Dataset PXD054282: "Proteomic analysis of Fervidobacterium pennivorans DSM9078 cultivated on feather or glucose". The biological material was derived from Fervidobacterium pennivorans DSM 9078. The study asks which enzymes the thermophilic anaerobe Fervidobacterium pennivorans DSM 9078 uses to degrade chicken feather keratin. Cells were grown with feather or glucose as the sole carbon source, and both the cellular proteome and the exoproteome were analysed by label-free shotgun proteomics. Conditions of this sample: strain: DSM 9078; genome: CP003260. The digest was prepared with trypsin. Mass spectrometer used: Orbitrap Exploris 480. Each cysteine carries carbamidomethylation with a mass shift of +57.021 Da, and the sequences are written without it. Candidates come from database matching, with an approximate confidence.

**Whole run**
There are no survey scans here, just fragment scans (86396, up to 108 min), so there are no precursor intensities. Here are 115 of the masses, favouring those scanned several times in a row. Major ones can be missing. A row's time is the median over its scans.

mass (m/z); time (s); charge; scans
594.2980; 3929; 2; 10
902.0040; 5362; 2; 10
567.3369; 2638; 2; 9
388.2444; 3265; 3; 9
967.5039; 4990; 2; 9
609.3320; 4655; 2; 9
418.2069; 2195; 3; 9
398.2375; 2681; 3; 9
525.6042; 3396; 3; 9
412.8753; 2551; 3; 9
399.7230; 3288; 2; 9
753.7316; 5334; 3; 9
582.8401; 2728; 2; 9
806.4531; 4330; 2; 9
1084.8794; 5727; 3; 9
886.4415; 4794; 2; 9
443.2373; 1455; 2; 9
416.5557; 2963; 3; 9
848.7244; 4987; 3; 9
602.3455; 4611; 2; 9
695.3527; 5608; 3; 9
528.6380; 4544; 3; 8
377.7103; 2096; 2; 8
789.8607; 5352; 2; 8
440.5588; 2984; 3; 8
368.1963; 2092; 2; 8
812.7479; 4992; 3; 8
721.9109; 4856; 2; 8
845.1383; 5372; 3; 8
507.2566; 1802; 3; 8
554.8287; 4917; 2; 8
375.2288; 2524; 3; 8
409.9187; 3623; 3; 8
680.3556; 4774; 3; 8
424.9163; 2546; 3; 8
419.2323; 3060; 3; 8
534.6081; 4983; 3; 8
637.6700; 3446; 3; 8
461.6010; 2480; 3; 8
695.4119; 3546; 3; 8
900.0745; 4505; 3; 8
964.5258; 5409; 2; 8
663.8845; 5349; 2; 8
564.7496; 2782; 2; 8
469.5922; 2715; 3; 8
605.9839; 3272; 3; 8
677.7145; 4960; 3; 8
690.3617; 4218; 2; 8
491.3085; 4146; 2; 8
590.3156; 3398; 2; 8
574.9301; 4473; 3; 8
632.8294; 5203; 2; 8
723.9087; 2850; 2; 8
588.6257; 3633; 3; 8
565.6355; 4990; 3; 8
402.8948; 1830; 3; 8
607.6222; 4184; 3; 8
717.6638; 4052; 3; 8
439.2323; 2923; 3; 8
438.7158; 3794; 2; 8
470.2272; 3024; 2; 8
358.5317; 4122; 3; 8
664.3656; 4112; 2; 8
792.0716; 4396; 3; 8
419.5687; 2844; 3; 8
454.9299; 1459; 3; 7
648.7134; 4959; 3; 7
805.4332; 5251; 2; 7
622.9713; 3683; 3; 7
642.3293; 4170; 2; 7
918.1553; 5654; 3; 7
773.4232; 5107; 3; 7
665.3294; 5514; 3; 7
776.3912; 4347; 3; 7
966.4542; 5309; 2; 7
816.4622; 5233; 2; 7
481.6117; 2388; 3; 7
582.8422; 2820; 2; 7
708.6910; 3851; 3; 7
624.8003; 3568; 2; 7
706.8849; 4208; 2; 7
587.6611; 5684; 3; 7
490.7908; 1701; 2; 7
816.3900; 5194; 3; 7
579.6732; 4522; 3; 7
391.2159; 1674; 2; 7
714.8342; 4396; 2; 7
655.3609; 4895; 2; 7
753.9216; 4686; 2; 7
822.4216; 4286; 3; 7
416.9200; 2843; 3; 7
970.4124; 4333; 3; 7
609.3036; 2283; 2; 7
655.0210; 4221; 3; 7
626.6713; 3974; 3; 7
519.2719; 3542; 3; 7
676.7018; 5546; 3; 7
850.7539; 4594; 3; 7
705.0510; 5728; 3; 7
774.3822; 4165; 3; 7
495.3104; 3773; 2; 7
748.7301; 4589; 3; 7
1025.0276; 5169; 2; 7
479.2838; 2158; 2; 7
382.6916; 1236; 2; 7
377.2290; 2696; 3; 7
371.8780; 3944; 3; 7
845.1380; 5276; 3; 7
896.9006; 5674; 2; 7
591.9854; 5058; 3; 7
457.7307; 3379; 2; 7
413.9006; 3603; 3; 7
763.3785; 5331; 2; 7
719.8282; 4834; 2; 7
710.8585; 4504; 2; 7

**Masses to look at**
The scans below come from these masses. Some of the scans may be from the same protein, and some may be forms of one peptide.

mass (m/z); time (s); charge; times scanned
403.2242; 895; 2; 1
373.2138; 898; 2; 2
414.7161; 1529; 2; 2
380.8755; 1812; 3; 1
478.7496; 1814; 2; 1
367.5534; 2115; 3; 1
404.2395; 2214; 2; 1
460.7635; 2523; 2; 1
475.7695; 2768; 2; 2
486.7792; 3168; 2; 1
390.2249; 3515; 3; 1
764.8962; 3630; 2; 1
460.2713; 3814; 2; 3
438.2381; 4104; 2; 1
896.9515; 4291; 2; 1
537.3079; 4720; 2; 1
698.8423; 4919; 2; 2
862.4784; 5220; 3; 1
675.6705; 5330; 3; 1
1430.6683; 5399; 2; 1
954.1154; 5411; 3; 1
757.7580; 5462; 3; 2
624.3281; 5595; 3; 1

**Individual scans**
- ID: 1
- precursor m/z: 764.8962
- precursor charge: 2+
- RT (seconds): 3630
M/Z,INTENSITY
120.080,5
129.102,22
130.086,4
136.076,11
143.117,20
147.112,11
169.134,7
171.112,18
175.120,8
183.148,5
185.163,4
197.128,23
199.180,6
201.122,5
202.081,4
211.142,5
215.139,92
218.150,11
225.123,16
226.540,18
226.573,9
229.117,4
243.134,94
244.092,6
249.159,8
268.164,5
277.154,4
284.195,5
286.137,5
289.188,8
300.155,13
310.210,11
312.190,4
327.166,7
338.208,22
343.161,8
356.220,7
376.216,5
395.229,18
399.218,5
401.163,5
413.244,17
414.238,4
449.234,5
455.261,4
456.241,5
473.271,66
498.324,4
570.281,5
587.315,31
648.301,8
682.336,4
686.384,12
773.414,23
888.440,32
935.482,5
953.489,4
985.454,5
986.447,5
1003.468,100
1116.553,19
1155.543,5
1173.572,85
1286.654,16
Fragment assignments:
147.112	y1 +K
218.150	y2 +A
289.188	y3 +A
376.216	y4 +S
473.271	y5 +P
587.315	y6 +N
686.384	y7 +V
773.414	y8 +S
888.440	y9 +D
1003.468	y10 +D
1116.553	y11 +I
1173.572	y12 +G
1286.654	y13 +I
243.134	b2 +EL
356.220	b3 +I
129.102	y1-H2O
130.086	y1-NH3
201.122	y2-NH3
455.261	y5-H2O
456.241	y5-NH3
985.454	y10-H2O
986.447	y10-NH3
225.123	b2-H2O
338.208	b3-H2O
395.229	b4-H2O
215.139	a2
143.117	IG-CO internal
171.112	IG internal
229.117	ID internal
284.195	LIG internal
286.137	GID internal
327.166	PSAA internal
Possible identities:
- ELIGIDDSVNPSAAK | 99%

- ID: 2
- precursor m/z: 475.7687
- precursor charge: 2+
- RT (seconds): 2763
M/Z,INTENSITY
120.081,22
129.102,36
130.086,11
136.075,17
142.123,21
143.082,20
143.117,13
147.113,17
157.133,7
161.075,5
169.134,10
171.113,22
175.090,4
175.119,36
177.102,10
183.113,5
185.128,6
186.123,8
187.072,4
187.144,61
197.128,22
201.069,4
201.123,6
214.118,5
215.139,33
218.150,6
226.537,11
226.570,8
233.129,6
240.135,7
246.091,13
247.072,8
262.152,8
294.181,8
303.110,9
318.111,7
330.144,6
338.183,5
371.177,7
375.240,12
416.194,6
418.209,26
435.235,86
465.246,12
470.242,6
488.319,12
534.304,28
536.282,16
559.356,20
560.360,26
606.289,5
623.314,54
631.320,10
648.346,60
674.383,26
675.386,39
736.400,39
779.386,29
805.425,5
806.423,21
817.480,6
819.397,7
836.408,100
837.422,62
Fragment assignments:
147.113	y1 +K
294.181	y2 +F
465.246	y4 +GN
233.129	y4++
536.282	y5 +A
623.314	y6 +S
736.400	y7 +I
215.139	b2 +IT
129.102	y1-H2O
130.086	y1-NH3
606.289	y6-NH3
197.128	b2-H2O
187.144	a2
330.144	SAGN internal
120.081	Imm-F
Possible identities:
- ITISAGNFK | 99%
Further peaks fit a co-eluting peptide: LGMNVPYR (2+, m/z 475.25): b2 171.113, y1 175.119, y2 338.183, b4 416.194, y3 435.235, y4 534.304, y5 648.346, y6 779.386, y7 836.408

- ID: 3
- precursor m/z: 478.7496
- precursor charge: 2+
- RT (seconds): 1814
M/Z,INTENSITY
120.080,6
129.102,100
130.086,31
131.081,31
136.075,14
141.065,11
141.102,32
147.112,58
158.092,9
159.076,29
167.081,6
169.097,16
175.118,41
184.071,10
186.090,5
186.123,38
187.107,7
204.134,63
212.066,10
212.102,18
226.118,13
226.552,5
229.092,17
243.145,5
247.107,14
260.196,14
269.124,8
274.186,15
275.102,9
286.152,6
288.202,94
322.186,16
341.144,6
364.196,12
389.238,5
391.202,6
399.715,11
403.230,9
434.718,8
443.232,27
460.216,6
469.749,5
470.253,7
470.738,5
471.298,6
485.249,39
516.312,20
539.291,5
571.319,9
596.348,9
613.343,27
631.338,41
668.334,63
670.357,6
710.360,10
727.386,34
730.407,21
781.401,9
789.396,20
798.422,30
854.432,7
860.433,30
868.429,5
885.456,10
Fragment assignments:
175.118	y1 +R
322.186	y2 +F
485.249	y3 +Y
613.343	y4 +K
727.386	y5 +N
364.196	y5++
798.422	y6 +A
399.715	y6++
885.456	y7 +S
443.232	y7++
159.076	b2 +AS
158.092	y1-NH3
710.360	y5-NH3
781.401	y6-NH3
391.202	y6-NH3++
868.429	y7-NH3
434.718	y7-NH3++
141.065	b2-H2O
212.102	b3-H2O
131.081	a2
469.749	precursor-H2O++
120.080	Imm-F
136.075	Imm-Y
Possible identities:
- ASANKYFR | 99%

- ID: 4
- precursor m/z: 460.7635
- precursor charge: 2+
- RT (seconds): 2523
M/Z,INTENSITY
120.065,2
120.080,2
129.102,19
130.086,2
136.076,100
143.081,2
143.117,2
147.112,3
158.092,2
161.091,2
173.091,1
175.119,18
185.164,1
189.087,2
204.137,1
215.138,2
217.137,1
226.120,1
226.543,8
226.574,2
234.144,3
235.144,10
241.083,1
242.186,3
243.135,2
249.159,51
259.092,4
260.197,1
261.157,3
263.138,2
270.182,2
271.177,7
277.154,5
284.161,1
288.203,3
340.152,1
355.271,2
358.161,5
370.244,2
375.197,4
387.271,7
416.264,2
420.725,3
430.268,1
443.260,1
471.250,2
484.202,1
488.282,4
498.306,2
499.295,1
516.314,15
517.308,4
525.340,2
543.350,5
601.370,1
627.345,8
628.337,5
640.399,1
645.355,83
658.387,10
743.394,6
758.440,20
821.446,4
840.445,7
Fragment assignments:
147.112	y1 +K
204.137	y2 +G
261.157	y3 +G
375.197	y4 +N
488.282	y5 +L
601.370	y6 +I
658.387	y7 +G
821.446	y8 +Y
263.138	b2 +VY
129.102	y1-H2O
130.086	y1-NH3
471.250	y5-NH3
235.144	a2
136.076	Imm-Y
Possible identities:
- VYGILNGGK | 99%
Further peaks fit a co-eluting peptide: STLKLPPEEQLK (3+, m/z 461.60): b2 189.087, y2 260.197, b4 430.268, b5 543.350, b6 640.399, y6 743.394, y7 840.445

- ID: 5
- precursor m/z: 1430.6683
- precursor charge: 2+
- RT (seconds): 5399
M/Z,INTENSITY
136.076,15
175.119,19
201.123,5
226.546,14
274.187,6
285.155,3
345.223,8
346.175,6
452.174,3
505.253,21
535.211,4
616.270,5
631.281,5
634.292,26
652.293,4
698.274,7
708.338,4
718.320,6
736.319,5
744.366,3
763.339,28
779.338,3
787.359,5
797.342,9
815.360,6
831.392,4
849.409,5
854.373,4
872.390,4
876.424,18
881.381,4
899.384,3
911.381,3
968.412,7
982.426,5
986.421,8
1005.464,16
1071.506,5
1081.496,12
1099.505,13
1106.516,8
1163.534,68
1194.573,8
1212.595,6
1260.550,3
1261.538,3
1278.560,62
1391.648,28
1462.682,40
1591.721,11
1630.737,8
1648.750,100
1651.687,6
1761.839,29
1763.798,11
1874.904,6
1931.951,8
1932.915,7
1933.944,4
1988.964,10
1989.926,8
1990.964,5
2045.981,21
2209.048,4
Fragment assignments:
175.119	y1 +R
274.187	y2 +V
345.223	y3 +A
505.253	y4 +C
634.292	y5 +E
763.339	y6 +E
876.424	y7 +I
1005.464	y8 +E
1106.516	y9 +T
1163.534	y10 +G
1278.560	y11 +D
1391.648	y12 +I
1462.682	y13 +A
1591.721	y14 +E
1648.750	y15 +G
1761.839	y16 +I
1874.904	y17 +L
1931.951	y18 +G
1988.964	y19 +G
2045.981	y20 +G
2209.048	y21 +Y
201.123	b2 +VT
652.293	b7
815.360	b8 +Y
986.421	b11 +GGG
1099.505	b12 +L
1212.595	b13 +I
1260.550	y11-H2O
1261.538	y11-NH3
787.359	y14-H2O++
1630.737	y15-H2O
346.175	b3-H2O
797.342	b8-H2O
854.373	b9-H2O
911.381	b10-H2O
968.412	b11-H2O
1081.496	b12-H2O
1194.573	b13-H2O
1071.506	a12
285.155	GGGL internal
136.076	Imm-Y
Possible identities:
- VTYSGSGYGGGLIGEAIDGTEIEECAVR | 99%

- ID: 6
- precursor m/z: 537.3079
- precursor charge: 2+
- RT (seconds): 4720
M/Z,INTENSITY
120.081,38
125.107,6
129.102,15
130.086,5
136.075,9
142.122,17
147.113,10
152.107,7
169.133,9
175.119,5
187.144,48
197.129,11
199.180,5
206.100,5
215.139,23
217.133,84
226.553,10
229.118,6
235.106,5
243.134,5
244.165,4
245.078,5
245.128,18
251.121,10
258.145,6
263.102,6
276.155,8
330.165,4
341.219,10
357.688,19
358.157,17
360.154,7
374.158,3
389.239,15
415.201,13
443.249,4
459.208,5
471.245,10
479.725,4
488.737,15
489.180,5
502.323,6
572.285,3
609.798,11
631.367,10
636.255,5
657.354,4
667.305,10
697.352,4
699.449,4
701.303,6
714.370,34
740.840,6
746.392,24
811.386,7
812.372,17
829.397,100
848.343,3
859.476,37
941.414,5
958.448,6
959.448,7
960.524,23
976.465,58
Fragment assignments:
147.113	y1 +K
276.155	y2 +E
389.239	y3 +L
502.323	y4 +I
631.367	y5 +E
746.392	y6 +D
859.476	y7 +L
960.524	y8 +T
215.139	b2 +LT
443.249	b4 +LD
129.102	y1-H2O
130.086	y1-NH3
258.145	y2-H2O
197.129	b2-H2O
187.144	a2
330.165	TLD internal
459.208	TLDE internal
471.245	LDEI internal
Possible identities:
- LTLDEILEK | 99%

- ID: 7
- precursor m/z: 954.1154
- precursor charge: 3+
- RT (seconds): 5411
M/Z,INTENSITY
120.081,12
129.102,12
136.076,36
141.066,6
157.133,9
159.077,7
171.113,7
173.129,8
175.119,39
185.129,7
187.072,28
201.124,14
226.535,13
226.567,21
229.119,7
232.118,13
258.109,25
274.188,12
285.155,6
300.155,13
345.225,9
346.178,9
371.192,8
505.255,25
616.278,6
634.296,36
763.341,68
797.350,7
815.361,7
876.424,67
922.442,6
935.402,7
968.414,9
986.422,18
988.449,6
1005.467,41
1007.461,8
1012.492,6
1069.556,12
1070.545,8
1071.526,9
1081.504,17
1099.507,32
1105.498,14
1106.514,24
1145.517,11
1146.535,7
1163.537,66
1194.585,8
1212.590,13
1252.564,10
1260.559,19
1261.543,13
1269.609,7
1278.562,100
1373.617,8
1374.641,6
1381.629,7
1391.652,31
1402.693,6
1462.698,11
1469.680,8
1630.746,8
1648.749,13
Same neutral mass as scan 5, in a different charge state and at about the same time. The peaks in common include that scan's y7, y8, y9, y10, y11, y12, y13 and y15.
Fragment assignments:
175.119	y1 +R
274.188	y2 +V
345.225	y3 +A
505.255	y4 +C
634.296	y5 +E
763.341	y6 +E
876.424	y7 +I
1005.467	y8 +E
1106.514	y9 +T
1163.537	y10 +G
1278.562	y11 +D
1391.652	y12 +I
1462.698	y13 +A
1648.749	y15 +GE
201.124	b2 +VT
815.361	b8
986.422	b11 +GGG
1099.507	b12 +L
1212.590	b13 +I
1269.609	b14 +G
1469.680	b16 +EA
988.449	y8-NH3
1145.517	y10-H2O
1260.559	y11-H2O
1261.543	y11-NH3
1630.746	y15-H2O
346.178	b3-H2O
797.350	b8-H2O
968.414	b11-H2O
1081.504	b12-H2O
1194.585	b13-H2O
173.129	a2
141.066	GT-H2O internal
157.133	AI-CO internal
159.077	GT internal
171.113	GL internal
185.129	AI internal
187.072	GE internal
229.119	ID internal
258.109	GEA internal
285.155	GGGL internal
300.155	IGE internal
371.192	IGEA internal
136.076	Imm-Y
Possible identities:
- VTYSGSGYGGGLIGEAIDGTEIEECAVR | 99%

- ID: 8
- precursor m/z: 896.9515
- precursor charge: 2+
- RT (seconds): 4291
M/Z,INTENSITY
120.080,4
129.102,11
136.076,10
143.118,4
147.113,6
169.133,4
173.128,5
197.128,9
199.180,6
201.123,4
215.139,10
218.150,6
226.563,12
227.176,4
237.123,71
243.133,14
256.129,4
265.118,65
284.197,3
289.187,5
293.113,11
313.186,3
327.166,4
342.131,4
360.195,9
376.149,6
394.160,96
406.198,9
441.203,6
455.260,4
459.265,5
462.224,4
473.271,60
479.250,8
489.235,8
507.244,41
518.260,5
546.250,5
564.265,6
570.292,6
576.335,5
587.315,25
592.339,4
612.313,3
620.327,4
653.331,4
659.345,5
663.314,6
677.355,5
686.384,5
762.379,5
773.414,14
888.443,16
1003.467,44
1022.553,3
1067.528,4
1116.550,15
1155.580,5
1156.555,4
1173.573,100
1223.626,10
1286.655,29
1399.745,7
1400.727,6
Against scan 1, the neutral mass is about 264.11 Da heavier. Shared peaks include that scan's y6, y7, y8, y9, y10, y11, y12 and y13. Shifted by that mass: scan 1's b2 to 507.244 (b4 here), b3 to 620.327 (b5 here).
Fragment assignments:
147.113	y1 +K
218.150	y2 +A
289.187	y3 +A
473.271	y5 +PS
587.315	y6 +N
686.384	y7 +V
773.414	y8 +S
888.443	y9 +D
1003.467	y10 +D
1116.550	y11 +I
1173.573	y12 +G
1286.655	y13 +I
1399.745	y14 +L
265.118	b2 +TY
394.160	b3 +E
507.244	b4 +L
620.327	b5 +I
677.355	b6 +G
129.102	y1-H2O
201.123	y2-NH3
455.260	y5-H2O
570.292	y6-NH3
1156.555	y12-NH3
376.149	b3-H2O
489.235	b4-H2O
659.345	b6-H2O
237.123	a2
479.250	a4
199.180	LI-CO internal
215.139	EL-CO internal
227.176	LI internal
243.133	EL internal
256.129	PSA internal
284.197	LIG internal
293.113	YE internal
327.166	PSAA internal
406.198	YEL internal
136.076	Imm-Y
Possible identities:
- TYELIGIDDSVNPSAAK | 99%

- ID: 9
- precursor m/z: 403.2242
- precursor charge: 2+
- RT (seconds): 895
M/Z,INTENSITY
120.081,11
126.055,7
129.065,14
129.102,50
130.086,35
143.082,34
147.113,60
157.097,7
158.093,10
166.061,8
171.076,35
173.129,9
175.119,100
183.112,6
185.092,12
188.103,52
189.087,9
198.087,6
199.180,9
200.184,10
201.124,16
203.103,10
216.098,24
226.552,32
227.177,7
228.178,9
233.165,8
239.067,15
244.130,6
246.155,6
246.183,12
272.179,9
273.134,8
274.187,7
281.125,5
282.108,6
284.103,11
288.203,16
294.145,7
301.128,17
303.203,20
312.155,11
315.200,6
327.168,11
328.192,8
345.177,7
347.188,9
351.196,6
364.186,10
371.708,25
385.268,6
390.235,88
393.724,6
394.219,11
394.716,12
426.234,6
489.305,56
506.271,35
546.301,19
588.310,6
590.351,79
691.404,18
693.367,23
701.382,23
Fragment assignments:
147.113	y1 +K
246.183	y2 +V
303.203	y3 +G
390.235	y4 +S
489.305	y5 +V
590.351	y6 +T
691.404	y7 +T
216.098	b2 +NT
129.102	y1-H2O
130.086	y1-NH3
198.087	b2-H2O
188.103	a2
394.219	precursor-H2O++
394.716	precursor-NH3++
244.130	VSG internal
345.177	TVSG internal
Possible identities:
- NTTVSGVK | 99%

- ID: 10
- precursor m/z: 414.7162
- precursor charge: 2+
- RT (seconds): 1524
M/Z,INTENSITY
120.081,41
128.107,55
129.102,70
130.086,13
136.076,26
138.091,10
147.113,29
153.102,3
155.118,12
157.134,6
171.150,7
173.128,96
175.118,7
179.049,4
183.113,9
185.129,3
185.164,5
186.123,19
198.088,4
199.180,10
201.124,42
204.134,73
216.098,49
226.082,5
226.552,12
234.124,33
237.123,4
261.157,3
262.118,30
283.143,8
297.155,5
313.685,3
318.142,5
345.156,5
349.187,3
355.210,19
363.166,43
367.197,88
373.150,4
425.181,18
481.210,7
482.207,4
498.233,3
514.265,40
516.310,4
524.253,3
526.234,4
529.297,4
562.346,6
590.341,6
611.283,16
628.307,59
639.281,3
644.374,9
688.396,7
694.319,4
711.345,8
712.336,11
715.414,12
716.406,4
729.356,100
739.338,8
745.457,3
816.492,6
Fragment assignments:
147.113	y1 +K
204.134	y2 +G
367.197	y3 +Y
514.265	y4 +F
628.307	y5 +N
729.356	y6 +T
201.124	b2 +VT
129.102	y1-H2O
130.086	y1-NH3
186.123	y2-H2O
349.187	y3-H2O
611.283	y5-NH3
711.345	y6-H2O
712.336	y6-NH3
183.113	b2-H2O
297.155	b3-H2O
173.128	a2
198.088	TN-H2O internal
216.098	TN internal
234.124	NF-CO internal
262.118	NF internal
345.156	TNF-H2O internal
363.166	TNF internal
425.181	NFY internal
482.207	NFYG internal
120.081	Imm-F
136.076	Imm-Y
Possible identities:
- VTNFYGK | 99%

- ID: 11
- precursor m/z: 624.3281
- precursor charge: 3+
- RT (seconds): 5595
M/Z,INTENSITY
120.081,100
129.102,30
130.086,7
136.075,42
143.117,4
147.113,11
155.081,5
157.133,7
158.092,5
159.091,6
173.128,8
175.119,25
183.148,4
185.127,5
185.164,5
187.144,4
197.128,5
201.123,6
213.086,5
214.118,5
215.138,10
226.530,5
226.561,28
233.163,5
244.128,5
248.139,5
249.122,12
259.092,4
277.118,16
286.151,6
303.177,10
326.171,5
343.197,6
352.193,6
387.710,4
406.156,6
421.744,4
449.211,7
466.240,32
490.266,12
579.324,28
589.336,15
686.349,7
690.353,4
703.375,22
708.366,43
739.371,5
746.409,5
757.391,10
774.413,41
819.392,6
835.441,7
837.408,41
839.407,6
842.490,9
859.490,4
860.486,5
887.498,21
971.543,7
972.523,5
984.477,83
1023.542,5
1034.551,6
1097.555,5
Fragment assignments:
175.119	y1 +R
303.177	y2 +Q
466.240	y3 +Y
579.324	y4 +L
708.366	y5 +E
837.408	y6 +E
984.477	y7 +F
1097.555	y8 +I
244.128	b2 +KD
343.197	b3 +V
490.266	b4 +F
589.336	b5 +V
703.375	b6 +N
352.193	b6++
774.413	b7 +A
387.710	b7++
887.498	b8 +I
158.092	y1-NH3
286.151	y2-NH3
449.211	y3-NH3
690.353	y5-H2O
819.392	y6-H2O
326.171	b3-NH3
686.349	b6-NH3
757.391	b7-NH3
157.133	AI-CO internal
185.127	AI internal
214.118	VN internal
249.122	FE-CO internal
259.092	EE internal
277.118	FE internal
120.081	Imm-F
136.075	Imm-Y
Possible identities:
- KDVFVNAIFEELYQR | 99%

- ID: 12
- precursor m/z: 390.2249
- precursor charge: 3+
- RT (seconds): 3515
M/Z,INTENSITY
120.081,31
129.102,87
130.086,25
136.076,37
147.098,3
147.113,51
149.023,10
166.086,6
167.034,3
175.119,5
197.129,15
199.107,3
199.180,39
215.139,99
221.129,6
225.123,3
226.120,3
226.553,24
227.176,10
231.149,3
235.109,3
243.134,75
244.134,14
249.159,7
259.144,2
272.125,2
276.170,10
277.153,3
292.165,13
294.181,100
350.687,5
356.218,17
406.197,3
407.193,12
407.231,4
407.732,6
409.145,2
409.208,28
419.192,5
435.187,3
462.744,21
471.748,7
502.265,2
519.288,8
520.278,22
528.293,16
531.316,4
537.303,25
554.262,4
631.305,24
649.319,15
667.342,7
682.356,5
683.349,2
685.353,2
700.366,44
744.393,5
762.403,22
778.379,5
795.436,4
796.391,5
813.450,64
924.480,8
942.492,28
Fragment assignments:
147.113	y1 +K
294.181	y2 +F
409.208	y3 +D
537.303	y4 +K
700.366	y5 +Y
350.687	y5++
813.450	y6 +L
407.231	y6++
942.492	y7 +E
471.748	y7++
528.293	y8++ +L
227.176	b2 +IL
356.218	b3 +E
129.102	y1-H2O
130.086	y1-NH3
276.170	y2-H2O
277.153	y2-NH3
519.288	y4-H2O
520.278	y4-NH3
682.356	y5-H2O
795.436	y6-H2O
924.480	y7-H2O
462.744	y7-H2O++
199.180	a2
215.139	LE-CO internal
225.123	LE-H2O internal
243.134	LE internal
292.165	YK internal
406.197	ELY internal
407.193	YKD internal
554.262	YKDF internal
120.081	Imm-F
136.076	Imm-Y
Possible identities:
- ILELYKDFK | 99%

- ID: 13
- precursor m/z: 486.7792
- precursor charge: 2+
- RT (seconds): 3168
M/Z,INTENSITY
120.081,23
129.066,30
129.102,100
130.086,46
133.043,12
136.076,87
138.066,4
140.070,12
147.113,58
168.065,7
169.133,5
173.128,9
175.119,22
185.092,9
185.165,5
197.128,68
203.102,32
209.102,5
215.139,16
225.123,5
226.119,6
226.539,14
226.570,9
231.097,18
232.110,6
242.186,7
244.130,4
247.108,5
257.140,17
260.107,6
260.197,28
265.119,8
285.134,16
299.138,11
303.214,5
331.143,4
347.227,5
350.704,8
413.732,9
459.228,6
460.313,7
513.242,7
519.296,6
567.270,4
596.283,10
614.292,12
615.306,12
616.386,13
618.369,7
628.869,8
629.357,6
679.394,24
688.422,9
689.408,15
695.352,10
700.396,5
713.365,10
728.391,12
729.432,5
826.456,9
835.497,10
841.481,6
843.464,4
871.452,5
Fragment assignments:
147.113	y1 +K
260.197	y2 +L
460.313	y4 +TV
688.422	y6 +LD
835.497	y7 +F
285.134	b2 +HF
513.242	b4 +LD
614.292	b5 +T
713.365	b6 +V
826.456	b7 +L
413.732	b7++
129.102	y1-H2O
130.086	y1-NH3
242.186	y2-H2O
596.283	b5-H2O
695.352	b6-H2O
257.140	a2
120.081	Imm-F
Possible identities:
- HFLDTVLK | 99%

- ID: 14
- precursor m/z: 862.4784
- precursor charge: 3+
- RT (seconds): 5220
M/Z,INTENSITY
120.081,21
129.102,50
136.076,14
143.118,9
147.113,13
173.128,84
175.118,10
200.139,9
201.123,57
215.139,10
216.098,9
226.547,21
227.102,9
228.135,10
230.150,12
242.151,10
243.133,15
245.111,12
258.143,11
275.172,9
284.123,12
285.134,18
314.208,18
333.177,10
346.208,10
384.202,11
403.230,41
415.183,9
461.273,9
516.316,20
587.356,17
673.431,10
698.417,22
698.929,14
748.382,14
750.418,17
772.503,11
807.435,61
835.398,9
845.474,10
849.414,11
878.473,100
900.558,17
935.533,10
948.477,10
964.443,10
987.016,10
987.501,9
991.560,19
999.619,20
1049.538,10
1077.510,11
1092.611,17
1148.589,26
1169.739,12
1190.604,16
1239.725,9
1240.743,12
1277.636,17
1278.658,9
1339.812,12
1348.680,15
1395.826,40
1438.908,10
Fragment assignments:
147.113	y1 +K
333.177	y3 +GE
461.273	y4 +K
673.431	y6 +LV
772.503	y7 +V
900.558	y8 +Q
999.619	y9 +V
1169.739	y11 +GI
1395.826	y13 +PE
698.417	y13++
230.150	b2 +TK
748.382	b6
1190.604	b10
129.102	y1-H2O
258.143	y2-H2O
948.477	b17-NH3++
284.123	PEG internal
120.081	Imm-F
Possible identities:
- TKLEEFINSQPEGIVQVLVKGEK | 99%
Further peaks fit a co-eluting peptide: SILEGDPHSIVEAM[Oxidation]TIAGYAIGAQK (3+, m/z 863.11): b2 201.123, y2 275.172, b3 314.208, y3 346.208, y4 403.230, y5 516.316, y6 587.356, y7 750.418, y8 807.435, b8 849.414, y9 878.473, y10 991.560, y11 1092.611, b12 1277.636, b13 1348.680

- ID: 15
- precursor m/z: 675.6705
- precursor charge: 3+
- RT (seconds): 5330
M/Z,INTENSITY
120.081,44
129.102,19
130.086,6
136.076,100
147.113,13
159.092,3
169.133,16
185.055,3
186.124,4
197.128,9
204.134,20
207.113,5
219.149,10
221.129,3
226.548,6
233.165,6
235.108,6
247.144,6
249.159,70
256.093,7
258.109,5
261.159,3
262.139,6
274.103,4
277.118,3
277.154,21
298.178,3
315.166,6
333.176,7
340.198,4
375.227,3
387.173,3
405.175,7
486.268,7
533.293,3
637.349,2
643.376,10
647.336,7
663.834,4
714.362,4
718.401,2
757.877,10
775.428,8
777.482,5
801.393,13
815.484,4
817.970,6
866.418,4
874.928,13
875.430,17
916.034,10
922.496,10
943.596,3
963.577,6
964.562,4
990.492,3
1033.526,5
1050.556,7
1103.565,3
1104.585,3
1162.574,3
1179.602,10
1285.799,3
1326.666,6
Fragment assignments:
147.113	y1 +K
204.134	y2 +G
333.176	y3 +E
533.293	y5 +SL
647.336	y6 +N
775.428	y7 +K
922.496	y8 +F
1050.556	y9 +Q
1179.602	y10 +E
1326.666	y11 +F
663.834	y11++
714.362	y12++ +T
757.877	y13++ +S
801.393	y14++ +S
874.928	y15++ +F
277.154	b2 +YL
129.102	y1-H2O
130.086	y1-NH3
186.124	y2-H2O
315.166	y3-H2O
1033.526	y9-NH3
1162.574	y10-NH3
866.418	y15-NH3++
249.159	a2
207.113	FS-CO internal
233.165	LF-CO internal
235.108	FS internal
258.109	EQ internal
261.159	LF internal
277.118	FE internal
405.175	FEQ internal
120.081	Imm-F
136.076	Imm-Y
875.430	y15++ M+1
Possible identities:
- YLFSSTFEQFKNSLEGK | 99%

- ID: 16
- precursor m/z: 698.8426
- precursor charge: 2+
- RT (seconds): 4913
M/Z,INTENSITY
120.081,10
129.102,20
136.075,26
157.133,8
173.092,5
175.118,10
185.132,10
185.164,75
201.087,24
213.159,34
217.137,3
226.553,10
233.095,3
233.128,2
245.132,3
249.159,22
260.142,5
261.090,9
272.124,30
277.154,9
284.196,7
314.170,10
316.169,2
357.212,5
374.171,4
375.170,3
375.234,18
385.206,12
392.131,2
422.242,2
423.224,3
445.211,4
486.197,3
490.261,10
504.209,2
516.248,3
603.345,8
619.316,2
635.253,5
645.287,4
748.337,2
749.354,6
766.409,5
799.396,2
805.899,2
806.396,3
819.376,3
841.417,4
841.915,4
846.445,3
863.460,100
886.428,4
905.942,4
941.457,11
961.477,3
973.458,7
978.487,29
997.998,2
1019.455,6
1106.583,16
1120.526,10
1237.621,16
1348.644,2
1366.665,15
Fragment assignments:
422.242	y3 +QFK
799.396	y6 +TFE
886.428	y7 +S
973.458	y8 +S
1120.526	y9 +F
277.154	b2 +YL
129.102	y1-H2O
249.159	a2
120.081	Imm-F
136.075	Imm-Y
Possible identities:
- YLFSSTFEQFK | 90%
Further peaks fit a co-eluting peptide: VLAEALMEMKDPYIDTVR (3+, m/z 698.69): y1 175.118, b2 213.159, b3 284.196, y3 375.234, y4 490.261, y5 603.345, y6 766.409, y7 863.460, y8 978.487, y9 1106.583, y10 1237.621, y11 1366.665

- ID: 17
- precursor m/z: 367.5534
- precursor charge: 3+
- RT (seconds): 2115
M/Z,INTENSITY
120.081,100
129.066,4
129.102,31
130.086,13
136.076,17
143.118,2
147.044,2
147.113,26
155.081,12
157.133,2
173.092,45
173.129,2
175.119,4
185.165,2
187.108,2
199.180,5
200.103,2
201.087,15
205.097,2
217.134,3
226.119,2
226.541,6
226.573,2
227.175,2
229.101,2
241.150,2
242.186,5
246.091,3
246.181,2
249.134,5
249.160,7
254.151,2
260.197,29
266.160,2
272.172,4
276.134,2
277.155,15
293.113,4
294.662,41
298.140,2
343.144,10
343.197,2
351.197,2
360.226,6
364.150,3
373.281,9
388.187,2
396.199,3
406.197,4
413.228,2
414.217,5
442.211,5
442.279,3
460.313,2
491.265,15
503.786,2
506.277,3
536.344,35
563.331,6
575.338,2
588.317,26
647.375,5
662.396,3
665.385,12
Against scan 13, this peptide measures about 128.09 Da heavier. Shared peaks include scan 13's y1, y2 and y4. Moved by the same mass: that scan's b2 to 413.228 (b3 here).
Fragment assignments:
147.113	y1 +K
260.197	y2 +L
460.313	y4 +TV
575.338	y5 +D
266.160	b2 +KH
413.228	b3 +F
129.102	y1-H2O
130.086	y1-NH3
242.186	y2-H2O
249.134	b2-NH3
396.199	b3-NH3
120.081	Imm-F
Possible identities:
- KHFLDTVLK | 99%

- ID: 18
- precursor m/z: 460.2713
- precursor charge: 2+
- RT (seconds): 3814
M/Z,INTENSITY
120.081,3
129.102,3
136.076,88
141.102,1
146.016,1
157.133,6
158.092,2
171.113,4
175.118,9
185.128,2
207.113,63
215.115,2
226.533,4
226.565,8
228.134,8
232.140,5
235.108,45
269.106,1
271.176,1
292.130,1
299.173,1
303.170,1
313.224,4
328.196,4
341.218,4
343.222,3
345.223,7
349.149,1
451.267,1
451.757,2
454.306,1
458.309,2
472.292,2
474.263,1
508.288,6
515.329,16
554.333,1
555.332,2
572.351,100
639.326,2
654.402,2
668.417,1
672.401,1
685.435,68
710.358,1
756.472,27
Fragment assignments:
175.118	y1 +R
232.140	y2 +G
345.223	y3 +L
458.309	y4 +L
515.329	y5 +G
572.351	y6 +G
685.435	y7 +I
343.222	y7++
756.472	y8 +A
235.108	b2 +YA
158.092	y1-NH3
215.115	y2-NH3
328.196	y3-NH3
207.113	a2
451.267	precursor-H2O++
451.757	precursor-NH3++
157.133	AI-CO internal
171.113	IG internal
185.128	AI internal
228.134	IGG internal
299.173	AIGG internal
341.218	IGGL internal
136.076	Imm-Y
Possible identities:
- YAIGGLLGR | 99%

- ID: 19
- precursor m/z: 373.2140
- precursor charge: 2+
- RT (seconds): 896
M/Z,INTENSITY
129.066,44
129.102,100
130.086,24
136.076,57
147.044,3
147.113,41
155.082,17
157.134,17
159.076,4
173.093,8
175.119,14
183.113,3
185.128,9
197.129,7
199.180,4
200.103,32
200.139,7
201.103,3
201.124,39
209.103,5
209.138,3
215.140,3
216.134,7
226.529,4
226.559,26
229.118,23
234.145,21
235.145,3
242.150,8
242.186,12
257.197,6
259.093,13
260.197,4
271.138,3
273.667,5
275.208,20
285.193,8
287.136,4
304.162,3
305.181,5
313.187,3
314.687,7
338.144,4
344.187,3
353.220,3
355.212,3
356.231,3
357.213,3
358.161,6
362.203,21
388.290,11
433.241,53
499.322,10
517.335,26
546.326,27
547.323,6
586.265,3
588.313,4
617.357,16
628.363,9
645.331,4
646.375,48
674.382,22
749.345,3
Fragment assignments:
147.113	y1 +K
234.145	y2 +S
305.181	y3 +A
362.203	y4 +G
433.241	y5 +A
546.326	y6 +L
273.667	y6++
617.357	y7 +A
674.382	y8 +G
129.066	b2 +AG
200.103	b3 +A
313.187	b4 +L
129.102	y1-H2O
130.086	y1-NH3
216.134	y2-H2O
173.093	y4-NH3++
285.193	a4
242.150	GAL internal
287.136	AGAS internal
Possible identities:
- AGALAGASK | 99%

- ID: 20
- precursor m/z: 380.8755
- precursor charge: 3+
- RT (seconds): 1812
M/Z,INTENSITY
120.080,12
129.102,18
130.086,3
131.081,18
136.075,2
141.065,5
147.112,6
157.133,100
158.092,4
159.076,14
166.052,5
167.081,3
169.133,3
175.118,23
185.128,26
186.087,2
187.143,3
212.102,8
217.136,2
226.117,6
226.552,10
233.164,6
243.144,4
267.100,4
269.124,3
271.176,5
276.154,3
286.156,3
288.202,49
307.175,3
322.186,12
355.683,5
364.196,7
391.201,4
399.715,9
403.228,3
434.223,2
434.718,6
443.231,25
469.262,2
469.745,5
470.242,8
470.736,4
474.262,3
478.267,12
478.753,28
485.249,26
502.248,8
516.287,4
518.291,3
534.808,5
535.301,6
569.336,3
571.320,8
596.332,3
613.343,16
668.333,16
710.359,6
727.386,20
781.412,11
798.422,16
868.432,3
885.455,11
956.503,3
Against scan 3, the neutral mass is about 184.12 Da heavier. The peaks in common include scan 3's y3, y4, y5, y5++, y6, y6++, y7 and y7++.
Fragment assignments:
175.118	y1 +R
322.186	y2 +F
485.249	y3 +Y
613.343	y4 +K
307.175	y4++
727.386	y5 +N
364.196	y5++
798.422	y6 +A
399.715	y6++
885.455	y7 +S
443.231	y7++
478.753	y8++ +A
185.128	b2 +AL
158.092	y1-NH3
710.359	y5-NH3
355.683	y5-NH3++
391.201	y6-NH3++
868.432	y7-NH3
434.223	y7-H2O++
434.718	y7-NH3++
469.745	y8-H2O++
157.133	a2
131.081	AS-CO internal
141.065	AS-H2O internal
159.076	AS internal
186.087	AN internal
243.144	NK internal
120.080	Imm-F
136.075	Imm-Y
Possible identities:
- ALASANKYFR | 99%

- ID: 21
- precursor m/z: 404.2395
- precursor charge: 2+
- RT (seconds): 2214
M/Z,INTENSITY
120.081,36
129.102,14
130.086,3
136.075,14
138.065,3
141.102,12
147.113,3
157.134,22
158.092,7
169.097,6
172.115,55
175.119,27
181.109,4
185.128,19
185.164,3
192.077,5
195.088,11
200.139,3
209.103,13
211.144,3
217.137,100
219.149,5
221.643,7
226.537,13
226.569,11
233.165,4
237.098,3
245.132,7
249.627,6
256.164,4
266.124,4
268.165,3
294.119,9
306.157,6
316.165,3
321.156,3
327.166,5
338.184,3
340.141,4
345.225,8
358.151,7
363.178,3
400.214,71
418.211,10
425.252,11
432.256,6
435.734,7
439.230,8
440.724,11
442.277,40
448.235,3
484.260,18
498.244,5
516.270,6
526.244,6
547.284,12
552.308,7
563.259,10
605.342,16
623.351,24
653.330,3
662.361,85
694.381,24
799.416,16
Fragment assignments:
175.119	y1 +R
338.184	y2 +Y
439.230	y3 +T
552.308	y4 +L
623.351	y5 +A
694.381	y6 +A
185.128	b2 +LA
256.164	b3 +A
158.092	y1-NH3
321.156	y2-NH3
605.342	y5-H2O
157.134	a2
136.075	Imm-Y
Possible identities:
- LAALTYR | 99%

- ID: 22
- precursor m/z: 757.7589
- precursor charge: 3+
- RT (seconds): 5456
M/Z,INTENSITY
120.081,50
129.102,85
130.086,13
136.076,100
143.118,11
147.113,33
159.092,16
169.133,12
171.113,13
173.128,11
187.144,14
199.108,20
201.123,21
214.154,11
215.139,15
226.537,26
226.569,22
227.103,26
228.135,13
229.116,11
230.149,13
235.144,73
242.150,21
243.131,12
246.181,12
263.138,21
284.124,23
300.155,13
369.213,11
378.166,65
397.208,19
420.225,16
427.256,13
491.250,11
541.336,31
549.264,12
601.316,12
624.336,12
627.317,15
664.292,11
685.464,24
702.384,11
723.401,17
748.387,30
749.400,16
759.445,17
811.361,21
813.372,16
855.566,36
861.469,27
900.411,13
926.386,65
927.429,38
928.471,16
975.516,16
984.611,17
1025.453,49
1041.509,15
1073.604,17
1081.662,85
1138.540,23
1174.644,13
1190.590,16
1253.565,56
Compared with scan 14, the neutral mass is about 314.16 Da lighter. Shared peaks include that scan's b2, b6, b10 and y1. Shifted by that mass, divided by the ion's charge: scan 14's y9 to 685.464 (y6 here), y11 to 855.566 (y8 here), y13 to 1081.662 (y10 here), y13++ to 541.336 (y10++ here).
Fragment assignments:
147.113	y1 +K
246.181	y2 +V
685.464	y6
855.566	y8 +GI
984.611	y9 +E
1081.662	y10 +P
541.336	y10++
230.149	b2 +TK
601.316	b5 +LEE
748.387	b6 +F
861.469	b7 +I
975.516	b8 +N
1190.590	b10 +SQ
129.102	y1-H2O
130.086	y1-NH3
284.124	PEG internal
300.155	EGI internal
397.208	PEGI internal
624.336	PEGIVQ internal
120.081	Imm-F
Possible identities:
- TKLEEFINSQPEGIVQVLVK | 99%
Further peaks fit a co-eluting peptide: VYDLVDFDEWSK (2+, m/z 758.35): b2 263.138, b3 378.166, y3 420.225, b4 491.250, y4 549.264, y5 664.292, y6 811.361, y7 926.386, y8 1025.453, y9 1138.540, y10 1253.565

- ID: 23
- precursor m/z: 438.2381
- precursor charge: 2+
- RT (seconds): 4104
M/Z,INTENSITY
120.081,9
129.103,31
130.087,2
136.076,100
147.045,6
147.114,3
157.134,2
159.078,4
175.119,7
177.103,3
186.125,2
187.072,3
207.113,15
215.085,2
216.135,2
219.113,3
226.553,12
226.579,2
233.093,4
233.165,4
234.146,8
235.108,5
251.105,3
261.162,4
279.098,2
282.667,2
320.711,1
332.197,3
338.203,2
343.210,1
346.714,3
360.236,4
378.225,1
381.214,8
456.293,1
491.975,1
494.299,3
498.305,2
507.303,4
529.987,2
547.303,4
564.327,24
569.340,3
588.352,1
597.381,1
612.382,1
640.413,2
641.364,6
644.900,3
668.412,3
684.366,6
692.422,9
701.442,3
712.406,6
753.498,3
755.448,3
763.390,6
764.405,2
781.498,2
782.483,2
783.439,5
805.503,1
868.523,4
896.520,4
Fragment assignments:
147.114	y1 +K
234.146	y2 +S
381.214	y3 +F
494.299	y4 +L
641.364	y5 +F
712.406	y6 +A
235.108	b2 +YA
129.103	y1-H2O
130.087	y1-NH3
216.135	y2-H2O
207.113	a2
219.113	AF internal
233.165	FL-CO internal
261.162	FL internal
332.197	AFL internal
120.081	Imm-F
136.076	Imm-Y
Possible identities:
- YAFLFSK | 99%

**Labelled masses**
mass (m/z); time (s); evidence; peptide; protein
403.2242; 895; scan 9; NTTVSGVK; Uncharacterized protein (H9UEV4)
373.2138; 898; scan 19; AGALAGASK; Uncharacterized protein (H9UEV4)
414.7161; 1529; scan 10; VTNFYGK; Uncharacterized protein (H9UEV4)
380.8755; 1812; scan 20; ALASANKYFR; Uncharacterized protein (H9UEV4)
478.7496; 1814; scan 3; ASANKYFR; Uncharacterized protein (H9UEV4)
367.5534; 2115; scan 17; KHFLDTVLK; Tetratricopeptide repeat protein (H9UA47)
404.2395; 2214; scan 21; LAALTYR; Tetratricopeptide repeat protein (H9UA47)
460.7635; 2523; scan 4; VYGILNGGK; Uncharacterized protein (H9UEV4)
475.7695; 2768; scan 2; ITISAGNFK; Uncharacterized protein (H9UEV4)
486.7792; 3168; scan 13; HFLDTVLK; Tetratricopeptide repeat protein (H9UA47)
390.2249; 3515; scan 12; ILELYKDFK; Tetratricopeptide repeat protein (H9UA47)
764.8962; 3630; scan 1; ELIGIDDSVNPSAAK; Uncharacterized protein (H9UEV4)
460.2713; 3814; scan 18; YAIGGLLGR; Uncharacterized protein (H9UEV4)
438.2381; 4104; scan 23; YAFLFSK; Uncharacterized protein (H9UEV4)
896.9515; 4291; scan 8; TYELIGIDDSVNPSAAK; Uncharacterized protein (H9UEV4)
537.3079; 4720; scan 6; LTLDEILEK; Tetratricopeptide repeat protein (H9UA47)
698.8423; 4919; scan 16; YLFSSTFEQFK; Uncharacterized protein (H9UEV4)
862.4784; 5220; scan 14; TKLEEFINSQPEGIVQVLVKGEK; Uncharacterized protein (H9UEV4)
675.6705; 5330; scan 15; YLFSSTFEQFKNSLEGK; Uncharacterized protein (H9UEV4)
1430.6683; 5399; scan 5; VTYSGSGYGGGLIGEAIDGTEIEECAVR; Uncharacterized protein (H9UEV4)
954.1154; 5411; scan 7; VTYSGSGYGGGLIGEAIDGTEIEECAVR; Uncharacterized protein (H9UEV4)
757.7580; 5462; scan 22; TKLEEFINSQPEGIVQVLVK; Uncharacterized protein (H9UEV4)
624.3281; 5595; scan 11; KDVFVNAIFEELYQR; Tetratricopeptide repeat protein (H9UA47)

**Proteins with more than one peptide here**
- Scans 1, 2, 3, 4, 5, 7, 8, 9, 10, 14, 15, 16, 18, 19, 20, 22 and 23: 16 peptides of Uncharacterized protein (Ferpe_1999, H9UEV4). These scans cover residues 153-161, 245-284, 289-295, 393-425, 470-479, 557-565 and 581-625 of its 759 residues.
- Scans 6, 11, 12, 13, 17 and 21: 6 peptides of Tetratricopeptide repeat protein (Ferpe_0241, H9UA47). These scans cover residues 26-34, 162-170, 175-189, 201-209 and 284-290 of its 332 residues.